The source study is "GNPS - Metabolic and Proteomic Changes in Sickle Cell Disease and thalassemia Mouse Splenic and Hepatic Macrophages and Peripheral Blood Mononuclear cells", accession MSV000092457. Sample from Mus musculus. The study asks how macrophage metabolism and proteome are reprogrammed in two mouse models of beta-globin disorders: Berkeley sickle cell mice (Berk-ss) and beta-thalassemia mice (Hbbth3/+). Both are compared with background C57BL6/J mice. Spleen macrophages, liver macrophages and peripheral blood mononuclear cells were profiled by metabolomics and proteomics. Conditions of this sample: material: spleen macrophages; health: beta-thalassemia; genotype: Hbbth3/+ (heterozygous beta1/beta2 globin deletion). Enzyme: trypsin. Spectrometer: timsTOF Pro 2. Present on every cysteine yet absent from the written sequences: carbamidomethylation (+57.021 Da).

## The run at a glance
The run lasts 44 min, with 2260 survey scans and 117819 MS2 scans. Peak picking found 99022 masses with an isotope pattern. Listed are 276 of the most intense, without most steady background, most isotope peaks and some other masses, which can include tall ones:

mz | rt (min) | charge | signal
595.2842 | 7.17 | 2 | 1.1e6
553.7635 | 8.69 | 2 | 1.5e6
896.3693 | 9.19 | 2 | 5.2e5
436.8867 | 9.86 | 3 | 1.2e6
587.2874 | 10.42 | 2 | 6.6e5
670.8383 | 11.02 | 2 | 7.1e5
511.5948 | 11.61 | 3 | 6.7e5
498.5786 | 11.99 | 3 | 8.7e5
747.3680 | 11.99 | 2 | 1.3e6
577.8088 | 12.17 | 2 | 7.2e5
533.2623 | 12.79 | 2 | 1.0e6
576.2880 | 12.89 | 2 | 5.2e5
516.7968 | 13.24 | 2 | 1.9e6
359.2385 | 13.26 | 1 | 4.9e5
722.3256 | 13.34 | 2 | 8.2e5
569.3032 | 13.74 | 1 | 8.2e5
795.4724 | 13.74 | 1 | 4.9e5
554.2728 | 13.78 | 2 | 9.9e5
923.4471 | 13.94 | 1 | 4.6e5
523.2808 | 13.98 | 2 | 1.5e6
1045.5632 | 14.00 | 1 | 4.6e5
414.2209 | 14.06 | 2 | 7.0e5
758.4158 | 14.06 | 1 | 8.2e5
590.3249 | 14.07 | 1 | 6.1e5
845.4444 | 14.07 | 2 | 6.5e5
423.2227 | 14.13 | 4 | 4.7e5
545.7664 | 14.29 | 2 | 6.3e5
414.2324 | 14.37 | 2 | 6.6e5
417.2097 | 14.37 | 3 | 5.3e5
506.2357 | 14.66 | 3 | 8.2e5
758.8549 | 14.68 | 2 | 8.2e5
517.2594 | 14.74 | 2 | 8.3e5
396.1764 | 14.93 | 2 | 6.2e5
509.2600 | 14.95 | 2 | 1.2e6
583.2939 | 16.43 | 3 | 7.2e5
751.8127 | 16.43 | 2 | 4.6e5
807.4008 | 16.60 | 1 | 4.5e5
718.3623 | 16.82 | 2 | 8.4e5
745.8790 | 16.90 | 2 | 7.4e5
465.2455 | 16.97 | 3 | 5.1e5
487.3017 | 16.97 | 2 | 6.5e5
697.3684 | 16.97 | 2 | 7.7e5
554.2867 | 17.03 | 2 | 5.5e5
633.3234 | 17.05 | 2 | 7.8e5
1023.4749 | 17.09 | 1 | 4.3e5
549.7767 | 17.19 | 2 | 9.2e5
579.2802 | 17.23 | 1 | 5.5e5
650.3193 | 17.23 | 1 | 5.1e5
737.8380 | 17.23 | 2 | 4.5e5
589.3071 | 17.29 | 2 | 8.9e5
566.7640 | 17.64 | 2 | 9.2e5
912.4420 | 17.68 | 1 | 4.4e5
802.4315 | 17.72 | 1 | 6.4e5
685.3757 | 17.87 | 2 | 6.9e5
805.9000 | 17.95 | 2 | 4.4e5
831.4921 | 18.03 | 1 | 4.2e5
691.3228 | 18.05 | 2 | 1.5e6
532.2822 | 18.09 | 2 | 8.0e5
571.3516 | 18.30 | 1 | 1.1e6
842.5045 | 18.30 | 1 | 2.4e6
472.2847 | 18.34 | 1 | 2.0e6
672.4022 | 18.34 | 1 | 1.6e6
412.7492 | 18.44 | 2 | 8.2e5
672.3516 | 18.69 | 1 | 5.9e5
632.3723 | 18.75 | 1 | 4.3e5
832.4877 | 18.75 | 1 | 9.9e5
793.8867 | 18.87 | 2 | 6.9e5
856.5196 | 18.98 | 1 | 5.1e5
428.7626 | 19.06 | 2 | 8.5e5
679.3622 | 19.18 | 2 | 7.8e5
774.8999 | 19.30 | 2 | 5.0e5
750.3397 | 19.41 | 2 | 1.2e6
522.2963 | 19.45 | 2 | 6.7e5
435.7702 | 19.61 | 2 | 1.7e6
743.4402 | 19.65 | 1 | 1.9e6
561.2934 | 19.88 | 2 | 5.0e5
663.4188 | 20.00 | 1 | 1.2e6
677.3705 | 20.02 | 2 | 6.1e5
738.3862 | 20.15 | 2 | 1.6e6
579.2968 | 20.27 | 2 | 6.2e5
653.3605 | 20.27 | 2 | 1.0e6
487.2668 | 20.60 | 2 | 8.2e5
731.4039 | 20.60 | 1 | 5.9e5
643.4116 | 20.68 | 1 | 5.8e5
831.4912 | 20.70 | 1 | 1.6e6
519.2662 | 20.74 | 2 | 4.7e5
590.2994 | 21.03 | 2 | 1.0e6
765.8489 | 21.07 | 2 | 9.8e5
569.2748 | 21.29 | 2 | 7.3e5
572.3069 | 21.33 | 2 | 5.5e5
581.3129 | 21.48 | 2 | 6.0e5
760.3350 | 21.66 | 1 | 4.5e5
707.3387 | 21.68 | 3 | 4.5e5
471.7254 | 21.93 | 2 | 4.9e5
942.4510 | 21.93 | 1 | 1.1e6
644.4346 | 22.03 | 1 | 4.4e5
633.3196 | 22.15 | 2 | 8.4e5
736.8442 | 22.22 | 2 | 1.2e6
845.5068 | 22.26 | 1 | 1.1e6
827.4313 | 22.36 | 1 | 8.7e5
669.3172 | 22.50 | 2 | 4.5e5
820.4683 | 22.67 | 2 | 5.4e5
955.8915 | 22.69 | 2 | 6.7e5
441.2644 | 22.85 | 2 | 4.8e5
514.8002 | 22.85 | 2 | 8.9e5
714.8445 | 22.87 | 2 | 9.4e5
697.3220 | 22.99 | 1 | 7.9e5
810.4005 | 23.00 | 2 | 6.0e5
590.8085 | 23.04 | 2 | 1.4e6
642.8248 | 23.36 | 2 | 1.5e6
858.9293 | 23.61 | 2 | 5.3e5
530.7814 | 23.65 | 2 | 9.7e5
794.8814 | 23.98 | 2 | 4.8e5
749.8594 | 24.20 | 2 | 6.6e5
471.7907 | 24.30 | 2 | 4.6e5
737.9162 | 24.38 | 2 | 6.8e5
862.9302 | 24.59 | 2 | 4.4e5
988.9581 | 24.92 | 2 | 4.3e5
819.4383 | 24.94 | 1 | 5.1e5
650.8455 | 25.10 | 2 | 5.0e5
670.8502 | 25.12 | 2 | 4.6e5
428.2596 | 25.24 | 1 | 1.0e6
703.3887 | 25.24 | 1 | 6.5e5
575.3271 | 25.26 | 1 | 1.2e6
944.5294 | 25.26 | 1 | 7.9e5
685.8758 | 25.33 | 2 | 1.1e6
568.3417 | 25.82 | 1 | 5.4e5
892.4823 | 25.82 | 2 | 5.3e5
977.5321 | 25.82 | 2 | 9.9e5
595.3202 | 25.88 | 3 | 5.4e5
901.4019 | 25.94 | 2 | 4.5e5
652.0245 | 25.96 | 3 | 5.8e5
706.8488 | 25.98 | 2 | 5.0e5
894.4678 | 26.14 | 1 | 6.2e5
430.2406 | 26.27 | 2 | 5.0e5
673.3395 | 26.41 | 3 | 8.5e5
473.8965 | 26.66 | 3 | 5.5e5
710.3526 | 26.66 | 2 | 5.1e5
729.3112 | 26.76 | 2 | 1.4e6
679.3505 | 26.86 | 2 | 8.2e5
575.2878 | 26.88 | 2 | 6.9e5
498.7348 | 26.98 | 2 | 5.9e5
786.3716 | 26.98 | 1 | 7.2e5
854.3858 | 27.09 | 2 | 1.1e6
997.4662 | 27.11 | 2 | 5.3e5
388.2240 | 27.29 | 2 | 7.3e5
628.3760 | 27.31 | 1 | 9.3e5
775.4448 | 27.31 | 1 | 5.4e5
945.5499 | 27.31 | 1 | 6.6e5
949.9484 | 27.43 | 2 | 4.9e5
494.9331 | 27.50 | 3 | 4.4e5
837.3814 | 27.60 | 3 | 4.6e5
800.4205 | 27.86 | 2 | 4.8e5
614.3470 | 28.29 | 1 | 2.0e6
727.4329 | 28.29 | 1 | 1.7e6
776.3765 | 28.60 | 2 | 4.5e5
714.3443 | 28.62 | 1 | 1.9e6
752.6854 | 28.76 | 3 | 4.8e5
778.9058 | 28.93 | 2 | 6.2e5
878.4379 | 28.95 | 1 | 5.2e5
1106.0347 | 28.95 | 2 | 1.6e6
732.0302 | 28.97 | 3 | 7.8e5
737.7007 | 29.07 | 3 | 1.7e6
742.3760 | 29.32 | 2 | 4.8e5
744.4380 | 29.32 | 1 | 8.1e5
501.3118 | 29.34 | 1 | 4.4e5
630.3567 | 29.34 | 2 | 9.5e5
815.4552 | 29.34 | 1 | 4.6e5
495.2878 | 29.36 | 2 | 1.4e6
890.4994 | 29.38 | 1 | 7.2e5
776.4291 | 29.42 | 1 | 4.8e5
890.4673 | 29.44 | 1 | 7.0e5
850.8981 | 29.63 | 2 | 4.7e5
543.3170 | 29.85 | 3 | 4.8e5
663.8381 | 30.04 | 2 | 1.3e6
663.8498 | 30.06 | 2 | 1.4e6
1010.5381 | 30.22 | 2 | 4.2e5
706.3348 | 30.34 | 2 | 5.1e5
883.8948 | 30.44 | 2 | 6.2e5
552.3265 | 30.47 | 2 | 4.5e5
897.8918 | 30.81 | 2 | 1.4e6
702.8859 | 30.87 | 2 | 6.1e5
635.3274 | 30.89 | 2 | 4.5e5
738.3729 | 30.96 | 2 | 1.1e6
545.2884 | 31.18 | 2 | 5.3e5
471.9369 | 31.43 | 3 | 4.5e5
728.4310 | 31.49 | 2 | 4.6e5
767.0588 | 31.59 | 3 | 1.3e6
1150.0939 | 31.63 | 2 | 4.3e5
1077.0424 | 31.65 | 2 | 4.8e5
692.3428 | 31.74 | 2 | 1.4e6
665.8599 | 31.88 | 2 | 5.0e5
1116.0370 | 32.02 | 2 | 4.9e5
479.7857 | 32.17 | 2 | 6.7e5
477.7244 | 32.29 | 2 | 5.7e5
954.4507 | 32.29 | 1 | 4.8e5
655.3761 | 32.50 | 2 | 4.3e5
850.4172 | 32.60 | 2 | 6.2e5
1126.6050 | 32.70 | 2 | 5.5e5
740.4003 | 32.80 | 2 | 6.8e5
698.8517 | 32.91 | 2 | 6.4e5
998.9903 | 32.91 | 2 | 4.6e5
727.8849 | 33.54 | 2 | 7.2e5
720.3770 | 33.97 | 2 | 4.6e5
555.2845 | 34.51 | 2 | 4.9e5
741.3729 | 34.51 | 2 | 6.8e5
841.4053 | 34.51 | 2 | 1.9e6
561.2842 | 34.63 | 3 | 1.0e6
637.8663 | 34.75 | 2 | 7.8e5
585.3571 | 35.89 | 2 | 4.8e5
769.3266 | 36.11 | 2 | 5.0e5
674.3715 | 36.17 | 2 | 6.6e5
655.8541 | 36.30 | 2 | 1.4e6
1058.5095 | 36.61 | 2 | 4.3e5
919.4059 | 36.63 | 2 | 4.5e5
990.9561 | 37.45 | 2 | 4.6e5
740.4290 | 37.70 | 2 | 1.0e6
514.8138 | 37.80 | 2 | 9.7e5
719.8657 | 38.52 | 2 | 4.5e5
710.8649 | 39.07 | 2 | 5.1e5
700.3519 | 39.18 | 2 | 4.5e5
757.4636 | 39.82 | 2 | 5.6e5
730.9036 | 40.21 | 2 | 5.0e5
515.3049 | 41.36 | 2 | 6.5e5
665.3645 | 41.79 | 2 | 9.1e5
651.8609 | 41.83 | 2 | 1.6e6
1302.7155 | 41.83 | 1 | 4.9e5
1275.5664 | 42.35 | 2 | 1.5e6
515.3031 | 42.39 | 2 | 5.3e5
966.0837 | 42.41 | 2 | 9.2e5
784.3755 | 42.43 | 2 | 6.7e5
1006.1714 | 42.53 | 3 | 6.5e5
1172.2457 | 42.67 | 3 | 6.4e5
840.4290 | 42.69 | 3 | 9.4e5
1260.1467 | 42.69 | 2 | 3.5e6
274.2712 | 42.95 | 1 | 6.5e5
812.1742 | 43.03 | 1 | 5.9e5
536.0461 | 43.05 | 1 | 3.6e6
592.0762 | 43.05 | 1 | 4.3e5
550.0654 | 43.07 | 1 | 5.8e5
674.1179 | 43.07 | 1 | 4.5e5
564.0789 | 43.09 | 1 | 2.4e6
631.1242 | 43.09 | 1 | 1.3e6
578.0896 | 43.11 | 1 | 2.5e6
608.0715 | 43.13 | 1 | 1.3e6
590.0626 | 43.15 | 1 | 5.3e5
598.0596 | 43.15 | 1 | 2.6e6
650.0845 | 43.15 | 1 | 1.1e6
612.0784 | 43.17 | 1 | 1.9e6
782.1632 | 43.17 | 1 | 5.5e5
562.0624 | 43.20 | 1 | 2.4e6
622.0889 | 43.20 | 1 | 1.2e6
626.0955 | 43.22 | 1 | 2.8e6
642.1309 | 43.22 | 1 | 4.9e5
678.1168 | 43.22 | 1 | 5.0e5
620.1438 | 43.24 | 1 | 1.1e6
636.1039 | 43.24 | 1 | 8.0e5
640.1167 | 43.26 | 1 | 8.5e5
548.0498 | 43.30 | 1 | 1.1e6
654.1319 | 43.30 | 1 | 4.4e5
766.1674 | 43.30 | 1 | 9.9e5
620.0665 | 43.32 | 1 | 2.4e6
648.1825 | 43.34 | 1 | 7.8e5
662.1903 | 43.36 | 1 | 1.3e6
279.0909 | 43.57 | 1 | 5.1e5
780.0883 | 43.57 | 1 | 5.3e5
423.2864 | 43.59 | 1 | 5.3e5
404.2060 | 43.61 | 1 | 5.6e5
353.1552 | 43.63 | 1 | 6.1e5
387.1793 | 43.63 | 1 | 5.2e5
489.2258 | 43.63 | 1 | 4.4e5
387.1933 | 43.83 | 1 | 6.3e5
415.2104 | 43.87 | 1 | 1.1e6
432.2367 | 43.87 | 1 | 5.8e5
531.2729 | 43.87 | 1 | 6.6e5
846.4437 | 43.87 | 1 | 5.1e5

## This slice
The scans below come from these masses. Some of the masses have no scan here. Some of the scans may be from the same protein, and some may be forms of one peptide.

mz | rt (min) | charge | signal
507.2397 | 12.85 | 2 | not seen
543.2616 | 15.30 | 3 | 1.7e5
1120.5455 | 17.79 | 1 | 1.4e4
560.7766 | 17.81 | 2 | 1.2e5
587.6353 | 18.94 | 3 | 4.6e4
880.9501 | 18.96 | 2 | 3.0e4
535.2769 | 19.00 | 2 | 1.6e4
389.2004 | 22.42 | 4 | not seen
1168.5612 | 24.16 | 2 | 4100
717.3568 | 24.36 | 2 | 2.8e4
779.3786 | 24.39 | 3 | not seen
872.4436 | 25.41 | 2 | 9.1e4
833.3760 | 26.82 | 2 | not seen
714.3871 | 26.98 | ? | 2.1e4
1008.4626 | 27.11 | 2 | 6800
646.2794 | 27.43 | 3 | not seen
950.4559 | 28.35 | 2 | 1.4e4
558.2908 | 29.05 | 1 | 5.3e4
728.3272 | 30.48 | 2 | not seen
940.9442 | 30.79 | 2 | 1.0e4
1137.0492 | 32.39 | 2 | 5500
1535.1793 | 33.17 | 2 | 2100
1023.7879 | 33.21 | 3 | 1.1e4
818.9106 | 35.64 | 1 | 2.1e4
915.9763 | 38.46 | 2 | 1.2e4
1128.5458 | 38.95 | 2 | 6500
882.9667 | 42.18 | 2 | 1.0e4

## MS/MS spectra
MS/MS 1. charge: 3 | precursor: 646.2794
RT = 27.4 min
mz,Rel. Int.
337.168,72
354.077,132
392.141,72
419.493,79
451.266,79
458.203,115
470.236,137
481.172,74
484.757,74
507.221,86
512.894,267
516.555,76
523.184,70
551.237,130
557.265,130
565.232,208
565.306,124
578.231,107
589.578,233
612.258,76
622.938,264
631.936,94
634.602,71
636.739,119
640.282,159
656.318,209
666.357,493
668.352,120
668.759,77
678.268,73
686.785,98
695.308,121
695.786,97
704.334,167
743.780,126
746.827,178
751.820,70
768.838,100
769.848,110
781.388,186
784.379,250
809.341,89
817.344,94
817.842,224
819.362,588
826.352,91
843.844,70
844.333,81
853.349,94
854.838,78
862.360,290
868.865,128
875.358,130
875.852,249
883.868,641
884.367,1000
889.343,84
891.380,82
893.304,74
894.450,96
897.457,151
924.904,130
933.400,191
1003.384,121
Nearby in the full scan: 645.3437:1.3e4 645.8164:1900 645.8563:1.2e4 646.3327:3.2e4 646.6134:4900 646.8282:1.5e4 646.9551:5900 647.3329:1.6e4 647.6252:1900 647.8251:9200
Potential peptides:
1. AVDDFNQQSLDTNLYR plus a calcium ion in place of two protons (+37.947 Da), site not determined (confidence 0.90)
Protein: Cathelicidin antimicrobial peptide (Camp, P51437)
Assigned peaks: y(3) (451.266); y(7)-17(2+) (458.203); y(13)(3+) (551.237); y(4) (565.306); y(14)(3+) (589.578); prec-18(3+) (640.282); y(5) (666.357); y(11)-17(2+) (686.785); y(11)(2+) (695.308); y(12)(2+) (768.838); y(13)-18(2+) (817.344); y(13)-17(2+) (817.842); y(13)(2+) (826.352); y(14)-17(2+) (875.358); y(14)-17(2+) M+1 (875.852); y(14)(2+) (883.868); y(14)(2+) M+1 (884.367); y(15)(2+) (933.400)

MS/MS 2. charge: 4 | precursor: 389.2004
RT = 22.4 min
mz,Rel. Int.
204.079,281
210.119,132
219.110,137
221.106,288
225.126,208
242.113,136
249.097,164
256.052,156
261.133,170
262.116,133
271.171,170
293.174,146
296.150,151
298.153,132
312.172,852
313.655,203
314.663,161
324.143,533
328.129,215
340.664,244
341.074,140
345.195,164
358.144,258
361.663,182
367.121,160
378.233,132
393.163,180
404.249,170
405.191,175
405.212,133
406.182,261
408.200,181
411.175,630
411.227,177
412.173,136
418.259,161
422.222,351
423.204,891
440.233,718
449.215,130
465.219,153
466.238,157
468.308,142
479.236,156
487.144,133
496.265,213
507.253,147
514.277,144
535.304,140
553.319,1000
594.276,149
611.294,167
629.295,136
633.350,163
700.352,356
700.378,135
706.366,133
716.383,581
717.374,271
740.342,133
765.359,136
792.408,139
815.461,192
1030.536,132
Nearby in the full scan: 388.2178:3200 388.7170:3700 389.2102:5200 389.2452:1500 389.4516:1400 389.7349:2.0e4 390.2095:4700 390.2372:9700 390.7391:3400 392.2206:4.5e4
Potential peptides:
1. SWHLSQVYLQHR (confidence 0.99)
Protein: Alpha-N-acetylglucosaminidase (Naglu, O88325)
Assigned peaks: y(2) (312.172); b(6)-17(2+) (361.663); b(3)-18 (393.163); YLQ internal (405.212); b(3) (411.175); y(3)-18 (422.222); y(3)-17 (423.204); y(3) (440.233); HLSQ internal (466.238); y(8)-17(2+) (507.253); y(4)-18 (535.304); y(4) (553.319); b(5) (611.294); y(5) (716.383); y(6) (815.461); y(8) (1030.536)

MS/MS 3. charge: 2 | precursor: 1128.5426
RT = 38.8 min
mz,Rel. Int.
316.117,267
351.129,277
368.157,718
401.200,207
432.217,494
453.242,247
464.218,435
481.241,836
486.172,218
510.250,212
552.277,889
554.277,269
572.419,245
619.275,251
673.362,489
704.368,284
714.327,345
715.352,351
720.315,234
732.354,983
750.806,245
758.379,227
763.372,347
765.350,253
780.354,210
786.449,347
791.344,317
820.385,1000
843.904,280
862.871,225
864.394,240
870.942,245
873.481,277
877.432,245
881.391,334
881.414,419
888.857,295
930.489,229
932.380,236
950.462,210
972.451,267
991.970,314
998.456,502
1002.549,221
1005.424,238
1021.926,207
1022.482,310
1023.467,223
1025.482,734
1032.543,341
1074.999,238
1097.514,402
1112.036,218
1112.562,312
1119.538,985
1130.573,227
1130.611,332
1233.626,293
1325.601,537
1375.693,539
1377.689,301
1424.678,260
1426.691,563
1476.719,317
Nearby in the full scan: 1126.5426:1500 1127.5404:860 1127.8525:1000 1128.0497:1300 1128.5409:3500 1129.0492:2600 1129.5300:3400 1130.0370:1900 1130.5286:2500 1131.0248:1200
Potential peptides:
1. (pyro)-QQQLAGNGTPFEESLAGLQER (confidence 0.90)
Protein: Signal transducer and transcription activator 6 (Stat6, P52633)
Assigned peaks: b(3)-17 (351.129); b(3) (368.157); ESLA internal (401.200); y(3) (432.217); b(4)-17 (464.218); b(4) (481.241); b(5) (552.277); y(6) (673.362); y(14)-18(2+) (758.379); b(8) (780.354); y(7) (786.449); y(16)-18(2+) (843.904); b(9)-17 (864.394); y(8) (873.481); b(9) (881.414); prec-18(2+) (1119.538); y(12) (1375.693); y(13) (1476.719)

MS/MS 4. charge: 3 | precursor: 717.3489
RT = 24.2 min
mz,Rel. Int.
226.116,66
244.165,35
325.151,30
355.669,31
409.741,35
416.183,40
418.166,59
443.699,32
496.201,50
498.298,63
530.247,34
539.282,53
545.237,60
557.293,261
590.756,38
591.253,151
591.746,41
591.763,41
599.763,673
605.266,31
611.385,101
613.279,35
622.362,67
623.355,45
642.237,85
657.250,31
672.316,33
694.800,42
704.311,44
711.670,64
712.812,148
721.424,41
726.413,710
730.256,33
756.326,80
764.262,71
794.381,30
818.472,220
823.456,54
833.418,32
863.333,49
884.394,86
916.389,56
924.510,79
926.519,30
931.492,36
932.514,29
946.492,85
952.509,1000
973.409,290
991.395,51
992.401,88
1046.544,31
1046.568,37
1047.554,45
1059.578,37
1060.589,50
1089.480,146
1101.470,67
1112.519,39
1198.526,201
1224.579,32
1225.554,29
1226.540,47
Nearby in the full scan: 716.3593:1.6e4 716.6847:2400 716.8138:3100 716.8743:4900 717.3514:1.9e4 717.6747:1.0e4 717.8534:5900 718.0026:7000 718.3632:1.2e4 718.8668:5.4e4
Potential peptides:
1. RLLDLDPEPQGDEDPDTPK (confidence 0.99)
Protein: Cathelicidin antimicrobial peptide (Camp, P51437)
Assigned peaks: y(2) (244.165); b(4) (498.298); y(5)-18 (539.282); y(5) (557.293); y(11)-18(2+) (590.756); y(11)-17(2+) (591.253); y(11)(2+) (599.763); b(5) (611.385); PQGDED internal (642.237); y(6) (672.316); prec-17(3+) (711.670); y(13)(2+) (712.812); b(6) (726.413); y(8) (916.389); a(8) (924.510); b(8) (952.509); y(9) (973.409); y(10) (1101.470); y(11) (1198.526)

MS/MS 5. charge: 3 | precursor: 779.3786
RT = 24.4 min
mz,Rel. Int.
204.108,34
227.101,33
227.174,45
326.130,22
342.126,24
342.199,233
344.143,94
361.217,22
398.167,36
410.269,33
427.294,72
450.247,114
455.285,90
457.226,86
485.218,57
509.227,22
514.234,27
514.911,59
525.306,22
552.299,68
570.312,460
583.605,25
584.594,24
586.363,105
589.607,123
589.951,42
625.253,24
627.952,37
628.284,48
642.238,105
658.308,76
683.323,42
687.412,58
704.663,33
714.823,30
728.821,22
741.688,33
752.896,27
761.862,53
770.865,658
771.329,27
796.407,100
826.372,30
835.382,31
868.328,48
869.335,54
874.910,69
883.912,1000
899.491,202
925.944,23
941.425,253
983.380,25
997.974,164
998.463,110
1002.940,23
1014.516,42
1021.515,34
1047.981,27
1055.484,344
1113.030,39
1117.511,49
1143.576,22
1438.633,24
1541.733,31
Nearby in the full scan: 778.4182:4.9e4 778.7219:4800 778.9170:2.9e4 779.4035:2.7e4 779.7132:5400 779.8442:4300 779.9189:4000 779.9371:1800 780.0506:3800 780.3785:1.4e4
Potential peptides:
1. LLDLDPEPQGDEDPDTPKSVR (confidence 0.99)
Protein: Cathelicidin antimicrobial peptide (Camp, P51437)
Assigned peaks: PE internal (227.101); b(2) (227.174); DPE internal (342.126); b(3) (342.199); DLD internal (344.143); y(3) (361.217); PQGD internal (398.167); y(8)(2+) (450.247); b(4) (455.285); LDLD internal (457.226); b(5)-18 (552.299); b(5) (570.312); y(5) (586.363); PQGDED internal (642.238); y(12)(2+) (658.308); y(6) (687.412); y(14)-18(2+) (761.862); y(14)(2+) (770.865); b(7) (796.407); y(15)-18(2+) (826.372); y(15)(2+) (835.382); y(16)-18(2+) (874.910); y(16)(2+) (883.912); y(8) (899.491); y(17)(2+) (941.425); y(18)(2+) (997.974); y(9) (1014.516); b(9) (1021.515); y(19)(2+) (1055.484); y(10) (1143.576)

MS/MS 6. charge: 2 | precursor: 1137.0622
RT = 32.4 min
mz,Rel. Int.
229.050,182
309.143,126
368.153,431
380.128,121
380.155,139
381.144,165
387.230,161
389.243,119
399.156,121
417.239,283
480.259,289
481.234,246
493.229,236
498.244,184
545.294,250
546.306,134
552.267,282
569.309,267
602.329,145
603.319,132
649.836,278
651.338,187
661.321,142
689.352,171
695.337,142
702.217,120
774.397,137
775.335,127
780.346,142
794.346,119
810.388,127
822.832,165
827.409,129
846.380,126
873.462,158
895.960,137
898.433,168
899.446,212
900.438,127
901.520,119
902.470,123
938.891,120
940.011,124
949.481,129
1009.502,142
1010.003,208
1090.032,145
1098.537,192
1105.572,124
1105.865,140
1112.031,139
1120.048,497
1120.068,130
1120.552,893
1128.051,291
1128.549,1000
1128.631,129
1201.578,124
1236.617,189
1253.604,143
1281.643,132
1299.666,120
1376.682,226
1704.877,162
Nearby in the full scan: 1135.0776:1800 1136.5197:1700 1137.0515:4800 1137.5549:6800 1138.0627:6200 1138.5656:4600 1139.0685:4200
Compared with scan 3, the neutral mass is about 17.04 Da heavier. Recurring here: that scan's y(8). Shifted by that mass: scan 3's b(5) to 569.309, b(9) to 898.433.
Potential peptides:
1. QQQLAGNGTPFEESLAGLQER (confidence 0.90)
Protein: Signal transducer and transcription activator 6 (Stat6, P52633)
Assigned peaks: b(3)-17 (368.153); b(4)-18 (480.259); b(4)-17 (481.234); y(4) (545.294); b(5)-17 (552.267); b(5) (569.309); y(5) (602.329); y(8) (873.462); b(9) (898.433); prec-18(2+) (1128.051); prec-17(2+) (1128.549); b(12)-18 (1253.604)

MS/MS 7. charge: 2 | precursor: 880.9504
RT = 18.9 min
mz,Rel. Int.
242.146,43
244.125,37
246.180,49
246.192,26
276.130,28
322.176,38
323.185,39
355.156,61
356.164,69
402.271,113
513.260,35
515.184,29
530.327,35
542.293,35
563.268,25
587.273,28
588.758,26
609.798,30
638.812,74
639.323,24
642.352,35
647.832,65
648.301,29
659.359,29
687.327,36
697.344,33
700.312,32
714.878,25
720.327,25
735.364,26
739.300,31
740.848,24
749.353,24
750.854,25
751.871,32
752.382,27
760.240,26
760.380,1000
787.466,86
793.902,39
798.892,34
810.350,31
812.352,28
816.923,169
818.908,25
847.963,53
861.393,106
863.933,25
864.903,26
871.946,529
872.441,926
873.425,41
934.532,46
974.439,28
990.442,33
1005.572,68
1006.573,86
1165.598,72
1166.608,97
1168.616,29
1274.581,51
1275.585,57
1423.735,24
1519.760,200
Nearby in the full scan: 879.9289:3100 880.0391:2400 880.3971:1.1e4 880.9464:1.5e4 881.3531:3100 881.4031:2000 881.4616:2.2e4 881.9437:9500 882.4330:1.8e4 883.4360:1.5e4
Potential peptides:
1. QLPEQCAFKEQGVVK (confidence 0.99)
Protein: Cathelicidin antimicrobial peptide (Camp, P51437)
Assigned peaks: y(2) (246.180); b(3)-17 (322.176); y(4) (402.271); y(5) (530.327); b(12)-17(2+) (700.312); b(6)-17 (739.300); b(13)-18(2+) (749.353); y(13)-17(2+) (751.871); y(13)(2+) (760.380); y(7) (787.466); b(14)-18(2+) (798.892); b(7)-17 (810.350); y(14)(2+) (816.923); prec-18(2+) (871.946); prec-17(2+) (872.441); y(8) (934.532); b(8) (974.439); y(9) (1005.572); y(9) M+1 (1006.573); y(10) (1165.598); y(10) M+1 (1166.608); y(13) (1519.760)

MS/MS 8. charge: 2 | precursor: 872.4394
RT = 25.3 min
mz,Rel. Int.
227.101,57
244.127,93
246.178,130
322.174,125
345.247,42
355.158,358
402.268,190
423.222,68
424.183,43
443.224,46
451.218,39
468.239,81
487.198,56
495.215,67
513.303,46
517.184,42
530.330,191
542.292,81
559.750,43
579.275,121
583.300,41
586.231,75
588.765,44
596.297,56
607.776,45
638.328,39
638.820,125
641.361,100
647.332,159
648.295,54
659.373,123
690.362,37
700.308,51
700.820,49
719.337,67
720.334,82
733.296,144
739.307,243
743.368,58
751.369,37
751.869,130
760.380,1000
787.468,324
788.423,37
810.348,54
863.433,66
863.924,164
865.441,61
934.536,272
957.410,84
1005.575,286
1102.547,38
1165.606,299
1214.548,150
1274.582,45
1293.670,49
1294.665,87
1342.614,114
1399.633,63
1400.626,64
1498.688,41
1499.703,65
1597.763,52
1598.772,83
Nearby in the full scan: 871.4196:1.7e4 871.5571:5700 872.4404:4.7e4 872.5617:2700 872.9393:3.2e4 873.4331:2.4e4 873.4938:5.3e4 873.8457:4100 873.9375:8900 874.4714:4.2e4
Compared with scan 7, the neutral mass is about 17.02 Da lighter. The peaks in common include scan 7's y(2), y(4), y(5), y(7), y(8), y(9), y(10) and y(13)(2+). Shifted by that mass: scan 7's b(8) to 957.410.
Potential peptides:
1. (pyro)-QLPEQCAFKEQGVVK (confidence 0.99)
Protein: Cathelicidin antimicrobial peptide (Camp, P51437)
Assigned peaks: PE internal (227.101); y(2) (246.178); b(3) (322.174); y(3) (345.247); PEQ internal (355.158); y(4) (402.268); a(4) (423.222); KEQG internal (443.224); b(4) (451.218); y(5)-17 (513.303); y(5) (530.330); b(5) (579.275); y(10)(2+) (583.300); PEQCA internal (586.231); b(10)(2+) (607.776); y(11)-18(2+) (638.328); y(11)-17(2+) (638.820); y(6)-18 (641.361); y(11)(2+) (647.332); y(6) (659.373); b(12)(2+) (700.308); PEQCAF internal (733.296); b(6) (739.307); y(13)-18(2+) (751.369); y(13)-17(2+) (751.869); y(13)(2+) (760.380); y(7) (787.468); b(7) (810.348); prec-18(2+) (863.433); prec-17(2+) (863.924); y(8) (934.536); b(8) (957.410); y(9) (1005.575); y(10) (1165.606); b(10) (1214.548); y(11) (1293.670); b(11) (1342.614); b(12) (1399.633); b(12) M+1 (1400.626); b(13) (1498.688); b(13) M+1 (1499.703); b(14) (1597.763); b(14) M+1 (1598.772)

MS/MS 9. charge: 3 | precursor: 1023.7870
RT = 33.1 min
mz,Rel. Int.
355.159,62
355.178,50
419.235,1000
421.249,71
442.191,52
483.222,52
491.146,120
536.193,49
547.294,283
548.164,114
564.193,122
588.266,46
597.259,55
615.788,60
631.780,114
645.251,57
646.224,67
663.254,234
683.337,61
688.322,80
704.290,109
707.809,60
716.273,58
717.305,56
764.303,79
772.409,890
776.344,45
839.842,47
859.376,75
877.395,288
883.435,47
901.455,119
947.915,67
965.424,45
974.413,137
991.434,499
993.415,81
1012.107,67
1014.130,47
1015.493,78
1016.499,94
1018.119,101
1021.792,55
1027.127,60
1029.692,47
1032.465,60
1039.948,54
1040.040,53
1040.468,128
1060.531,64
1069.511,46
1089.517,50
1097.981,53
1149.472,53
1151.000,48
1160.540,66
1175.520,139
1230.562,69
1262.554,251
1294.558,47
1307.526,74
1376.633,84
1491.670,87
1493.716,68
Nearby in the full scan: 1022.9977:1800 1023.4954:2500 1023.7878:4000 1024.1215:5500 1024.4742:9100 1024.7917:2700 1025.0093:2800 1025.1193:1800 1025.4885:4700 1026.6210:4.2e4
Potential peptides:
1. QCM(ox)GAVTLNPAADSFDISCNEPGAQPFR (confidence 0.99)
Protein: Cathelicidin antimicrobial peptide (Camp, P51437)
Assigned peaks: PAAD internal (355.159); y(3) (419.235); PAADS internal (442.191); a(5) (536.193); y(4) (547.294); b(5) (564.193); y(10)(2+) (588.266); y(11)(2+) (631.780); b(6)-18 (645.251); b(6)-17 (646.224); b(6) (663.254); y(12)(2+) (688.322); b(7) (764.303); y(7) (772.409); b(8)-18 (859.376); b(8) (877.395); y(8)-18 (883.435); y(8) (901.455); b(9)-17 (974.413); b(9) (991.434); y(9) (1015.493); y(9) M+1 (1016.499); prec-17(3+) (1018.119); y(19)(2+) (1039.948); y(10) (1175.520); b(12) (1230.562); y(11) (1262.554)

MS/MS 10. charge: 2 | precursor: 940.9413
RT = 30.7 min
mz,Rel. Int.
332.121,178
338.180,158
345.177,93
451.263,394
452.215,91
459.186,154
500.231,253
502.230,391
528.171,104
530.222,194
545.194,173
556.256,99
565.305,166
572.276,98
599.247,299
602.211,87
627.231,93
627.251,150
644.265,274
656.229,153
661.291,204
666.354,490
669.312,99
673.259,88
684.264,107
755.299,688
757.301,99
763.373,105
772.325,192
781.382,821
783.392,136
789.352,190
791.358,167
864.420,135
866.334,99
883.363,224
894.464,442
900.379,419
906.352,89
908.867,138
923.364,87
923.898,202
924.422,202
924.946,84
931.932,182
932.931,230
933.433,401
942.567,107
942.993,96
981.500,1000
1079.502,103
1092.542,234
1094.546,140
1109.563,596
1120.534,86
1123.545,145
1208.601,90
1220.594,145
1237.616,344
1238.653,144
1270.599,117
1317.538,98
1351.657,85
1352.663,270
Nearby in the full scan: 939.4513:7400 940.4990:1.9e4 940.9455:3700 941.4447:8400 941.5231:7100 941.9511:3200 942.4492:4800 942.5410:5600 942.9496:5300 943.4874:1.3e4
Potential peptides:
1. AVD(-h2o)DFNQQSLDTNLYR (confidence 0.45)
2. AVDD(-h2o)FNQQSLDTNLYR (confidence 0.45)
3. none of these (confidence 0.10)
Too few site-determining ions to place the modification firmly.
Protein: Cathelicidin antimicrobial peptide (Camp, P51437)
Assigned peaks, taking the likeliest candidate: y(2) (338.180); y(3) (451.263); VD(-h2o)DF internal (459.186); a(5) (502.230); b(5) (530.222); y(4) (565.305); b(6) (644.265); y(5) (666.354); b(7)-17 (755.299); y(6)-18 (763.373); b(7) (772.325); y(6) (781.382); b(8)-17 (883.363); y(7) (894.464); b(8) (900.379); prec-18(2+) (931.932); y(8) (981.500); y(9)-17 (1092.542); y(9) (1109.563); y(10)-17 (1220.594); y(10) (1237.616); y(11) (1351.657)

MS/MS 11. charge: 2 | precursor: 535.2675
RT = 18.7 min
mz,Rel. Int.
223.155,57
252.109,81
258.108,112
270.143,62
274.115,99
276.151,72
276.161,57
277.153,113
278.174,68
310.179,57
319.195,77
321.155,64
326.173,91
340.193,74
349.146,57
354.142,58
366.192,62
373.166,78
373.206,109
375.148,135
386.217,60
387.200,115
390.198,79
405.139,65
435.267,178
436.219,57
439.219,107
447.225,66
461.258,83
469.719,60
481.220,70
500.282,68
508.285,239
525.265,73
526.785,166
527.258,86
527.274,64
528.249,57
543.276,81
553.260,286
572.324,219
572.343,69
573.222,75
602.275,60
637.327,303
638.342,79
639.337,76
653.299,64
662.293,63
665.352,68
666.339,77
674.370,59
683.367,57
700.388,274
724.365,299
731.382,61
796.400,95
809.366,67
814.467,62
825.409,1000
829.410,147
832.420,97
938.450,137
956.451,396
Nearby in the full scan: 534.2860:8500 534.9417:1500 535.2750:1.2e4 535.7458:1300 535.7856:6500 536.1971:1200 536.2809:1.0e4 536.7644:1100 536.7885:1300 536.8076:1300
Potential peptides:
1. IMTSEGLYR (confidence 0.99)
Protein: Proto-oncogene vav (Vav1, P27870)
Assigned peaks: y(2)-17 (321.155); TSEG internal (375.148); y(8)-18(2+) (469.719); y(4) (508.285); y(5) (637.327); y(6) (724.365); y(7) (825.409); y(8)-18 (938.450); y(8) (956.451)

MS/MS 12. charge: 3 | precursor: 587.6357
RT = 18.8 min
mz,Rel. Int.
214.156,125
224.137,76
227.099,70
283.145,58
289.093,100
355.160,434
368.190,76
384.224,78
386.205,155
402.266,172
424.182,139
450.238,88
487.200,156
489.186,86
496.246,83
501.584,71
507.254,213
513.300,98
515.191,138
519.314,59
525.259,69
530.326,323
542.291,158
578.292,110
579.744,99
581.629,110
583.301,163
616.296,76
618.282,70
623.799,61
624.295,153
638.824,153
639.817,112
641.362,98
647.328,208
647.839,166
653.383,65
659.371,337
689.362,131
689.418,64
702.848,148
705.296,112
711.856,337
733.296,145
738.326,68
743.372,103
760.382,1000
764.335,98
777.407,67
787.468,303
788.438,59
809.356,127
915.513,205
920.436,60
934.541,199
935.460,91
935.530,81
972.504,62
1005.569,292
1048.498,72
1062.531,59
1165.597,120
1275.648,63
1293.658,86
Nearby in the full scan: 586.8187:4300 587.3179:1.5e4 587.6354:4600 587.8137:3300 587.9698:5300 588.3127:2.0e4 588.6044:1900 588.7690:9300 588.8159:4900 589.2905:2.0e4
The same neutral mass as scan 7, in a different charge state and at about the same time. The peaks in common include scan 7's y(4), y(5), y(7), y(8), y(9), y(10) and y(13)(2+).
Potential peptides:
1. QLPEQCAFKEQGVVK (confidence 0.99)
Protein: Cathelicidin antimicrobial peptide (Camp, P51437)
Assigned peaks: a(2) (214.156); b(2)-18 (224.137); QC internal (289.093); PEQ internal (355.160); KEQ-18 internal (368.190); QGVV internal (384.224); KEQ internal (386.205); y(4) (402.266); b(4)-18 (450.238); y(13)(3+) (507.254); y(5)-17 (513.300); PEQC internal (515.191); y(5) (530.326); b(5)-18 (578.292); prec-18(3+) (581.629); y(10)(2+) (583.301); b(10)(2+) (616.296); y(11)-17(2+) (638.824); y(6)-18 (641.362); y(11)(2+) (647.328); y(6) (659.371); y(12)-18(2+) (702.848); y(12)(2+) (711.856); PEQCAF internal (733.296); b(6)-18 (738.326); y(13)(2+) (760.382); y(7) (787.468); b(7)-18 (809.356); y(8) (934.541); y(9) (1005.569); y(10) (1165.597); y(11)-18 (1275.648); y(11) (1293.658)

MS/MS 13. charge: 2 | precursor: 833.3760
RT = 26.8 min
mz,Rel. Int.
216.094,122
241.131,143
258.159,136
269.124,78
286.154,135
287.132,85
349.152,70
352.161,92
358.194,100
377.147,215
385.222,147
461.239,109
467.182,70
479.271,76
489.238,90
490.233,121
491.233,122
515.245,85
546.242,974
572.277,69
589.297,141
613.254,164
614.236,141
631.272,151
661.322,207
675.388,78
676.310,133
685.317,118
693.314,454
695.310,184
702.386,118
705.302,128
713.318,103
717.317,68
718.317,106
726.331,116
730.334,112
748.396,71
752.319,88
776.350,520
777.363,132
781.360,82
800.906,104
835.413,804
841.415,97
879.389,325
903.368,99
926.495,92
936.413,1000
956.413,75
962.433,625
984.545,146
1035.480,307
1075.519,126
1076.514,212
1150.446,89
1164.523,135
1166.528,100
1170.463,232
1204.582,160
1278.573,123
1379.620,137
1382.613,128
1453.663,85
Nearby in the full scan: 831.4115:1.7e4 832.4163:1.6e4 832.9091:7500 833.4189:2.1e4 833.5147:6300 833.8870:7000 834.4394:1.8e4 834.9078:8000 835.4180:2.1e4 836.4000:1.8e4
Potential peptides:
1. NTATNEVGWFPCNR (confidence 0.99)
Protein: Proto-oncogene vav (Vav1, P27870)
Assigned peaks: b(2) (216.094); b(3)-18 (269.124); b(3) (287.132); y(4) (546.242); b(6)-18 (613.254); b(6)-17 (614.236); b(6) (631.272); y(5) (693.314); b(7)-17 (713.318); y(12)-17(2+) (717.317); b(7) (730.334); y(13)(2+) (776.350); y(6) (879.389); y(7) (936.413); b(9)-17 (956.413); y(8) (1035.480); y(9) (1164.523); y(10) (1278.573); y(11) (1379.620)
Apparently also in the isolation window: LVTM(ox)QIWDTAGQER, charge 2, m/z 832.41; its peaks: b(4) (461.239); y(4) (489.238); b(5) (589.297); y(6) (661.322); b(6) (702.386); y(8) (962.433); y(9) (1075.519)

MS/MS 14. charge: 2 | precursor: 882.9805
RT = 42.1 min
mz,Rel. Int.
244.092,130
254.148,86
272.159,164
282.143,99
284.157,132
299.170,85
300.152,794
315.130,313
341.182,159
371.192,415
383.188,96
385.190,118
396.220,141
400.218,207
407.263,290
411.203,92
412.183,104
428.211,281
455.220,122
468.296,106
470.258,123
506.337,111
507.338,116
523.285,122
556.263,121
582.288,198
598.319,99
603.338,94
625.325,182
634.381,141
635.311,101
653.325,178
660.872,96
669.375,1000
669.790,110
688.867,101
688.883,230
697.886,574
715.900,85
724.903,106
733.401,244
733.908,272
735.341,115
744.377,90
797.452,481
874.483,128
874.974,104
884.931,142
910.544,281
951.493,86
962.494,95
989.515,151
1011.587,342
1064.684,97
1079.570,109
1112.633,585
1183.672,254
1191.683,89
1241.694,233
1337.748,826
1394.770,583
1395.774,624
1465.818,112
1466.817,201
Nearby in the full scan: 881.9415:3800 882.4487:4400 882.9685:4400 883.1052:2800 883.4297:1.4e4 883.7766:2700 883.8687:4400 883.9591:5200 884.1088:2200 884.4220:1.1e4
Potential peptides:
1. DALAGPGATTLYQVFIK (confidence 0.99)
Protein: Proto-oncogene vav (Vav1, P27870)
Assigned peaks: a(3) (272.159); b(3)-18 (282.143); b(3) (300.152); b(4) (371.192); a(5) (400.218); y(3) (407.263); b(5) (428.211); y(4) (506.337); b(7) (582.288); y(5) (634.381); b(8)-18 (635.311); b(8) (653.325); y(12)-17(2+) (660.872); y(12)(2+) (669.375); y(13)-18(2+) (688.883); y(13)(2+) (697.886); y(14)-17(2+) (724.903); y(14)(2+) (733.401); y(14)(2+) M+1 (733.908); y(6) (797.452); y(7) (910.544); y(8) (1011.587); y(9) (1112.633); y(10) (1183.672); y(12) (1337.748); y(13) (1394.770); y(13) M+1 (1395.774); y(14) (1465.818)

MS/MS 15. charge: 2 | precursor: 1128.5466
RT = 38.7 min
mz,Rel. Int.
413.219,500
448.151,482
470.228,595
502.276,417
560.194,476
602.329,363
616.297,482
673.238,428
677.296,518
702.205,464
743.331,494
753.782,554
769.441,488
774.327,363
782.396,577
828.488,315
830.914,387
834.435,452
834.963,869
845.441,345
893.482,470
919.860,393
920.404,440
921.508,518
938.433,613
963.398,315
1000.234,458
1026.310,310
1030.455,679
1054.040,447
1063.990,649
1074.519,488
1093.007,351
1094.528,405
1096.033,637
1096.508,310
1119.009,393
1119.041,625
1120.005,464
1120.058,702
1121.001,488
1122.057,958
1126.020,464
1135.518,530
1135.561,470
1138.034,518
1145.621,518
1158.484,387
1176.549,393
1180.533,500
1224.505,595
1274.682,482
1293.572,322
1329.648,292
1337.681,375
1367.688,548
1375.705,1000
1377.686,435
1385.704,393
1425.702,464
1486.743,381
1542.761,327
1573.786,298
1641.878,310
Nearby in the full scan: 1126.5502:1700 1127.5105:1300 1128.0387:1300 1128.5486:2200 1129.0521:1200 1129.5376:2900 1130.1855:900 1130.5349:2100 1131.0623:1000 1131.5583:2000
Potential peptides:
1. (pyro)-QQQLAGNGTPFEESLAGLQER (confidence 0.60)
2. none of these (confidence 0.40)
Protein: Signal transducer and transcription activator 6 (Stat6, P52633), if the peptide is right
Assigned peaks: y(5) (602.329); y(12) (1375.705)

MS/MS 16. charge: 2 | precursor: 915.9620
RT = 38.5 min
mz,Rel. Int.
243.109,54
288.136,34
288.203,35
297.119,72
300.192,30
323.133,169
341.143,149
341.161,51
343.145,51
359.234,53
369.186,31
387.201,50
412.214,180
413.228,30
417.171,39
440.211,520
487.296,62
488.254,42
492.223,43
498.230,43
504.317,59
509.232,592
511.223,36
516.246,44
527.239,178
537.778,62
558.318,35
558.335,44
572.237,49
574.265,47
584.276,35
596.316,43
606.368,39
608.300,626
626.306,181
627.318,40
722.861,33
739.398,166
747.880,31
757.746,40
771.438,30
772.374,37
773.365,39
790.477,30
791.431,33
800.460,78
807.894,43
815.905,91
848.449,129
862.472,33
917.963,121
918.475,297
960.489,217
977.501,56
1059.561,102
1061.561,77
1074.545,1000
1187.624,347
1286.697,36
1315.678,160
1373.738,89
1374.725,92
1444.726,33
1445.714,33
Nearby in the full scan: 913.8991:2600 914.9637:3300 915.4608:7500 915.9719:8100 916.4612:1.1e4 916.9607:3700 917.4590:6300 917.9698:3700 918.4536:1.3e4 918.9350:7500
Potential peptides:
1. VTWEGAQVCELAQALR (confidence 0.99)
Protein: Proto-oncogene vav (Vav1, P27870)
Assigned peaks: y(2) (288.203); y(3) (359.234); b(3)-18 (369.186); b(3) (387.201); y(4) (487.296); b(4)-18 (498.230); b(4) (516.246); y(5) (558.335); y(13)(2+) (722.861); b(7) (772.374); y(7) (800.460); y(14)(2+) (815.905); y(8) (960.489); y(9) (1059.561); y(10) (1187.624); y(12) (1315.678); y(13) (1444.726)
Apparently also in the isolation window: QTQVSVLPEGGETPLFK, charge 2, m/z 915.49; its peaks: y(4) (504.317); y(7) (791.431); y(8) (848.449); y(10) (1074.545); y(12) (1286.697); y(13) (1373.738)

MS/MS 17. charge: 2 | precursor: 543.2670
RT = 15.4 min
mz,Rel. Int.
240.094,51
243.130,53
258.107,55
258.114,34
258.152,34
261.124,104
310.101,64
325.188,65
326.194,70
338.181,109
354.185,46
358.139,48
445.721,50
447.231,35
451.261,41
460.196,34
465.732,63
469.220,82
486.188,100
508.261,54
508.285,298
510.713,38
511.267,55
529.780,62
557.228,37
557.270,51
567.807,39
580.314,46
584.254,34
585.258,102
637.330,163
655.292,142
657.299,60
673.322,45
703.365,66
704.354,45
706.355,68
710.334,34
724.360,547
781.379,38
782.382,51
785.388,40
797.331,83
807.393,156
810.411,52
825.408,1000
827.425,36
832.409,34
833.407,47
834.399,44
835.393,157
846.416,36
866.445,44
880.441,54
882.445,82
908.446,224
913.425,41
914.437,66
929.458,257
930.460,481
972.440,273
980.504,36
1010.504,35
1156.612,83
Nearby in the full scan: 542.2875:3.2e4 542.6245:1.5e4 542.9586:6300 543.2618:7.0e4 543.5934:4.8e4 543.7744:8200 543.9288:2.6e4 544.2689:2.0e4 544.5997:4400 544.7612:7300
Relative to scan 11, the neutral mass is about 16.00 Da heavier. The peaks in common include that scan's y(4), y(5), y(6) and y(7). Moved by the same mass: scan 11's y(8) to 972.440.
Potential peptides:
1. IM(ox)TSEGLYR (confidence 0.99)
Protein: Proto-oncogene vav (Vav1, P27870)
Assigned peaks: b(2) (261.124); y(2) (338.181); y(3) (451.261); y(4) (508.285); prec-64(2+) (511.267); y(5) (637.330); y(6)-18 (706.355); y(6) (724.360); y(7)-18 (807.393); y(7) (825.408); y(8)-64 (908.446); y(8) (972.440)

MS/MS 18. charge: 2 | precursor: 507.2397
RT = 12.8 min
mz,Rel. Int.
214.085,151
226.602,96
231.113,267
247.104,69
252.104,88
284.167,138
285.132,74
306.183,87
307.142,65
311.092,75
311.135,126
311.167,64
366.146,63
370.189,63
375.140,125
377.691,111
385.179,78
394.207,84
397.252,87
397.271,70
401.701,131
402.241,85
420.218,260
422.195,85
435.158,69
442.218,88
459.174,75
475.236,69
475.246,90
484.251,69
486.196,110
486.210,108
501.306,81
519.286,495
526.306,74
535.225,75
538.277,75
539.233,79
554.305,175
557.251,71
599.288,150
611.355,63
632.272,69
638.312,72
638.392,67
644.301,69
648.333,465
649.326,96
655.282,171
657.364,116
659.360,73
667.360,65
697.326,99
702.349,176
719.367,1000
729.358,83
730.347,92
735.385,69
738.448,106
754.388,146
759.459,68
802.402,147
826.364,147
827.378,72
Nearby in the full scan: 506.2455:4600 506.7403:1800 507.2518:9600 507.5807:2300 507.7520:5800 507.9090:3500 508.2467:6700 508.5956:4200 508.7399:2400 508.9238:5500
Potential peptides:
1. FM(ox)AEVGTSR (confidence 0.99)
Protein: Signal transducer and transcription activator 6 (Stat6, P52633)
Assigned peaks: b(2)-64 (231.113); b(3) (366.146); y(4) (420.218); prec-64(2+) (475.236); y(5) (519.286); y(6) (648.333); y(7)-17 (702.349); y(7) (719.367); y(8)-64 (802.402)

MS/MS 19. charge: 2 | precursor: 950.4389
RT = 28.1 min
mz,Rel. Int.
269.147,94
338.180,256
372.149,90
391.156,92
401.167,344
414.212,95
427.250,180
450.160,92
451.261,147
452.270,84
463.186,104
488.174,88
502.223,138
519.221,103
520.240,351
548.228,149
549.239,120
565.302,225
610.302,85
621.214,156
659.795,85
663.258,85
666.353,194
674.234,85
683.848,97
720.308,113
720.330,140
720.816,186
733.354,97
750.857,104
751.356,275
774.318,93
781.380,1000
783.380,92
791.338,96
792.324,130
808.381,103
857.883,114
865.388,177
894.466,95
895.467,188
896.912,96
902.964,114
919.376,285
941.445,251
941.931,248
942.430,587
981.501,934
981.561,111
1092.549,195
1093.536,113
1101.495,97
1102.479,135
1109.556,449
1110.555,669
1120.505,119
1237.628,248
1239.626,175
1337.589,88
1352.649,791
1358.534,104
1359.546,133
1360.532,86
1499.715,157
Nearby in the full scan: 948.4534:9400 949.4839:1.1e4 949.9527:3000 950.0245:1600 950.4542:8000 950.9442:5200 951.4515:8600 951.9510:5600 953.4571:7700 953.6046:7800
Relative to scan 1, this peptide measures about 36.95 Da lighter. Shared peaks include scan 1's y(3), y(4) and y(5). Shifted by that mass, divided by the ion's charge: that scan's y(14)(2+) to 865.388.
Potential peptides:
1. AVDDFN(deam)QQSLDTNLYR (confidence 0.99)
Protein: Cathelicidin antimicrobial peptide (Camp, P51437)
Assigned peaks: y(2) (338.180); N(deam)QQ internal (372.149); b(4) (401.167); y(3) (451.261); FN(deam)QQ internal (519.221); a(5) (520.240); b(5) (548.228); y(4) (565.302); y(10)-18(2+) (610.302); b(6) (663.258); y(5) (666.353); y(6) (781.380); y(14)(2+) (865.388); y(7) (894.466); b(8) (919.376); prec-18(2+) (941.445); prec-17(2+) (941.931); y(8) (981.501); y(9)-17 (1092.549); b(10)-18 (1101.495); b(10)-17 (1102.479); y(9) (1109.556); y(10) (1237.628); y(11) (1352.649); y(12) (1499.715)

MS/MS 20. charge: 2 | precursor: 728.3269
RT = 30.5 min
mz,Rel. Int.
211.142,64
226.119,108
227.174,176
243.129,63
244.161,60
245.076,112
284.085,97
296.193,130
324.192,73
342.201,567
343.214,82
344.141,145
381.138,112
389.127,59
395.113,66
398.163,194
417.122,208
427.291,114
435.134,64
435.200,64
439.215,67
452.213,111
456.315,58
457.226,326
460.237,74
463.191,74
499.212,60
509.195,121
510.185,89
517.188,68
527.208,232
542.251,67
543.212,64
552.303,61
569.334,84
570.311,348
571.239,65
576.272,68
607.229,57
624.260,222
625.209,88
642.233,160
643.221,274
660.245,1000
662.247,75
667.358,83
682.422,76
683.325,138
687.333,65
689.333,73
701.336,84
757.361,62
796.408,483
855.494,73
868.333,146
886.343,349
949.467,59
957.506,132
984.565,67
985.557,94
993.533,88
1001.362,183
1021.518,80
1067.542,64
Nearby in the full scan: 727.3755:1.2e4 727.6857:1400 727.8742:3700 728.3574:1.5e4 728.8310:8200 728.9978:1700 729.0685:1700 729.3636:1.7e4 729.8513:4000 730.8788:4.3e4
Compared with scan 5, this peptide measures about 880.47 Da lighter. The peaks in common include scan 5's b(2), b(3), b(5), b(7) and b(9).
Potential peptides:
1. LLDLDPEPQGDED (confidence 0.99)
Protein: Cathelicidin antimicrobial peptide (Camp, P51437)
Assigned peaks: PQ internal (226.119); b(2) (227.174); y(2)-18 (245.076); b(3)-18 (324.192); b(3) (342.201); PQGD internal (398.163); y(4)-18 (417.122); y(4) (435.134); PEPQ internal (452.213); LDLD internal (457.226); PQGDE internal (527.208); b(5)-18 (552.303); b(5) (570.311); PEPQGD internal (624.260); y(6)-18 (642.233); y(6)-17 (643.221); y(6) (660.245); b(6) (667.358); b(7) (796.408); y(8)-18 (868.333); y(8) (886.343); y(9) (1001.362); b(9) (1021.518)

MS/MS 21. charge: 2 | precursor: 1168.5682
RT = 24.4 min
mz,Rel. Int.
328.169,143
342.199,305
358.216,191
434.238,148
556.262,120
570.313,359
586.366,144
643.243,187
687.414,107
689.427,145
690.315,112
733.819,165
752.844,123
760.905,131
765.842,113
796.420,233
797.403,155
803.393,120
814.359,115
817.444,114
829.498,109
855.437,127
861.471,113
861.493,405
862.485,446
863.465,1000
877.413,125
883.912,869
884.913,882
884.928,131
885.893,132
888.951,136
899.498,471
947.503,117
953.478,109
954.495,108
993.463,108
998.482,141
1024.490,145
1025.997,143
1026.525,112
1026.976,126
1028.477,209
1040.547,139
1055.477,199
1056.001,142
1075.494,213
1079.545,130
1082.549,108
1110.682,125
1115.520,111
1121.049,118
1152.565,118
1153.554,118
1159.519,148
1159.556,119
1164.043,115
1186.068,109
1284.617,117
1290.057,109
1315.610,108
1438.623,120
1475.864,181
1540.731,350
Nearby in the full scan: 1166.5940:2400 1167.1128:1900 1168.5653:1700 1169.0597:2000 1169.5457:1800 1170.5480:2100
The same neutral mass as scan 5, in a different charge state and at about the same time. Recurring here: that scan's b(3), b(5), y(5), y(6), y(8), y(16)(2+) and y(19)(2+).
Potential peptides:
1. LLDLDPEPQGDEDPDTPKSVR (confidence 0.90)
Protein: Cathelicidin antimicrobial peptide (Camp, P51437)
Assigned peaks: b(3) (342.199); b(5) (570.313); y(5) (586.366); y(6) (687.414); y(16)(2+) (883.912); y(8) (899.498); y(19)(2+) (1055.477); prec-18(2+) (1159.556); y(12) (1315.610); y(14) (1540.731)

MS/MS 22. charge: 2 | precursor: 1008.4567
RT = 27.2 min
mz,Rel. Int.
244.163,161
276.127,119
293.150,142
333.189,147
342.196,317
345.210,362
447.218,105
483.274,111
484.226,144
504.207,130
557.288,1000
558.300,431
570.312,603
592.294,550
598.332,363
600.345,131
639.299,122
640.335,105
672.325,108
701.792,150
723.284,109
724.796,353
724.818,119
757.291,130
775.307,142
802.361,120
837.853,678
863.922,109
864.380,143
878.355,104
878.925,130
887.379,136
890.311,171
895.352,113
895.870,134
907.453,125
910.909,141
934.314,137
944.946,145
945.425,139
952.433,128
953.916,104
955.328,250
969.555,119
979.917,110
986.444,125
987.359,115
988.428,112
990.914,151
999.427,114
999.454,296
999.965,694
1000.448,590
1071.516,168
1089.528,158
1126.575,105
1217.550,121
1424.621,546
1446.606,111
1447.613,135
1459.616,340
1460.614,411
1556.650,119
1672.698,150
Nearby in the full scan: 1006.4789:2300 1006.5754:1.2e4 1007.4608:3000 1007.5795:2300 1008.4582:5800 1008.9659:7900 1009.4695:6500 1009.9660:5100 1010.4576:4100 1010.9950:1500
Potential peptides:
1. LLDLDPEPQGDEDPDTPK + a sodium ion in place of a proton (+21.982 Da) (site open) (confidence 0.40)
2. none of these (confidence 0.60)
Protein: Cathelicidin antimicrobial peptide (Camp, P51437), if the peptide is right
Assigned peaks: y(2) (244.163); b(3) (342.196); y(3) (345.210); y(5) (557.288); b(5) (592.294); y(6) (672.325); y(15)(2+) (837.853); y(16)(2+) (895.352); prec-18(2+) (999.454); prec-18(2+) M+1 (999.965); y(13) (1424.621); b(13) (1459.616); b(13) M+1 (1460.614); b(14) (1556.650)

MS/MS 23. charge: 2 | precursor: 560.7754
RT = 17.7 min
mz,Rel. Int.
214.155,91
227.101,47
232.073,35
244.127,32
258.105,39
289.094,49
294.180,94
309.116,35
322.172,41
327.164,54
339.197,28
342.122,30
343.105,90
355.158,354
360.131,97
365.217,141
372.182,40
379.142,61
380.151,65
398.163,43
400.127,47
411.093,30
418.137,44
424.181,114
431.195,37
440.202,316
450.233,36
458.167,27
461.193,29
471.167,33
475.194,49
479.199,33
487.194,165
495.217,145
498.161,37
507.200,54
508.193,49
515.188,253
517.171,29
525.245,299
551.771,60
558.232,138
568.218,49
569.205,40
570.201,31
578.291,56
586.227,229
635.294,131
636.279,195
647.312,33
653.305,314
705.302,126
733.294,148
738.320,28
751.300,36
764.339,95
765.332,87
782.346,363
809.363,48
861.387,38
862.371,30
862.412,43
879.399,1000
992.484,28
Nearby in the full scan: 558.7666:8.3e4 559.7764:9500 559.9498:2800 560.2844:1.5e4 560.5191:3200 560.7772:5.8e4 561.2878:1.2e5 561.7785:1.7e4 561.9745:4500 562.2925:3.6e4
Against scan 12, this peptide measures about 640.35 Da lighter. Shifted by that mass, divided by the ion's charge: that scan's y(9) to 365.217 (y(3) here), y(10) to 525.245 (y(4) here), y(11) to 653.305 (y(5) here), y(13)(2+) to 440.202 (y(7)(2+) here).
Potential peptides:
1. QLPEQCAFK (confidence 0.99)
Protein: Cathelicidin antimicrobial peptide (Camp, P51437)
Assigned peaks: a(2) (214.155); PE internal (227.101); CA internal (232.073); EQ internal (258.105); QC internal (289.094); y(2) (294.180); b(3)-17 (322.172); b(3) (339.197); PEQ internal (355.158); QCA internal (360.131); y(3) (365.217); CAF internal (379.142); EQC-18 internal (400.127); EQC internal (418.137); y(7)-18(2+) (431.195); y(7)(2+) (440.202); b(4)-18 (450.233); QCAF internal (507.200); PEQC internal (515.188); y(4) (525.245); prec-18(2+) (551.771); b(5)-18 (578.291); PEQCA internal (586.227); y(5)-17 (636.279); y(5) (653.305); PEQCAF internal (733.294); b(6)-18 (738.320); y(6)-18 (764.339); y(6) (782.346); b(7)-18 (809.363); y(7)-18 (861.387); y(7)-17 (862.371); y(7) (879.399); y(8) (992.484)

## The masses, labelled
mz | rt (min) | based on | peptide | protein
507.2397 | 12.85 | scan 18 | FM(ox)AEVGTSR | Stat6
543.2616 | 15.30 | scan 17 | IM(ox)TSEGLYR | Vav1
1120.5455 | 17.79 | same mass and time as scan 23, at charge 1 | QLPEQCAFK | Camp
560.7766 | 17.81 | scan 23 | QLPEQCAFK | Camp
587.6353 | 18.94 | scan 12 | QLPEQCAFKEQGVVK | Camp
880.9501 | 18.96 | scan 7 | QLPEQCAFKEQGVVK | Camp
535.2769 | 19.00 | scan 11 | IMTSEGLYR | Vav1
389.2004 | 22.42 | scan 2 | SWHLSQVYLQHR | Naglu
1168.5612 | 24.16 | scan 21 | LLDLDPEPQGDEDPDTPKSVR | Camp
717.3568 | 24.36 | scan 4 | RLLDLDPEPQGDEDPDTPK | Camp
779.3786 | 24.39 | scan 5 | LLDLDPEPQGDEDPDTPKSVR | Camp
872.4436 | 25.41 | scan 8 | (pyro)-QLPEQCAFKEQGVVK | Camp
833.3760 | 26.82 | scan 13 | NTATNEVGWFPCNR | Vav1
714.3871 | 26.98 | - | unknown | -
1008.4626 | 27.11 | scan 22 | LLDLDPEPQGDEDPDTPK with a sodium ion in place of a proton (+21.982 Da); the site is not settled (only a guess) | Camp, if the peptide is right
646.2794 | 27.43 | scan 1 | AVDDFNQQSLDTNLYR, carrying a calcium ion in place of two protons (+37.947 Da) at an undetermined site | Camp
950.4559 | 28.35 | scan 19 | AVDDFN(deam)QQSLDTNLYR | Camp
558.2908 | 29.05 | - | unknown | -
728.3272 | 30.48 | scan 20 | LLDLDPEPQGDED | Camp
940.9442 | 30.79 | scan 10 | AVD(-h2o)DFNQQSLDTNLYR (site uncertain) | Camp
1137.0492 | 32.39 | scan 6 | QQQLAGNGTPFEESLAGLQER | Stat6
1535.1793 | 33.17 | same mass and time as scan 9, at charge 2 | QCM(ox)GAVTLNPAADSFDISCNEPGAQPFR | Camp
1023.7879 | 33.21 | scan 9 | QCM(ox)GAVTLNPAADSFDISCNEPGAQPFR | Camp
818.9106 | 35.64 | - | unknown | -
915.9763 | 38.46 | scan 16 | VTWEGAQVCELAQALR | Vav1
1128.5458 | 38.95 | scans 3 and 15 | (pyro)-QQQLAGNGTPFEESLAGLQER | Stat6
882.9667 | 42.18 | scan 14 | DALAGPGATTLYQVFIK | Vav1

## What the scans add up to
- Scans 1, 4, 5, 7, 8, 9, 10, 12, 19, 20, 21 and 23: 7 peptides of Cathelicidin antimicrobial peptide (Camp, P51437). These scans cover residues 39-75 and 89-131 of its 172 residues. Scan 22 may belong here too.
- Scans 3, 6 and 18: 2 peptides of Signal transducer and transcription activator 6 (Stat6, P52633). These scans cover residues 207-227 and 459-467 of its 837 residues. Scan 15 may belong here too.
- Scans 11, 13, 14, 16 and 17: 4 peptides of Proto-oncogene vav (Vav1, P27870). These scans cover residues 23-38, 256-272, 641-654 and 720-728 of its 845 residues.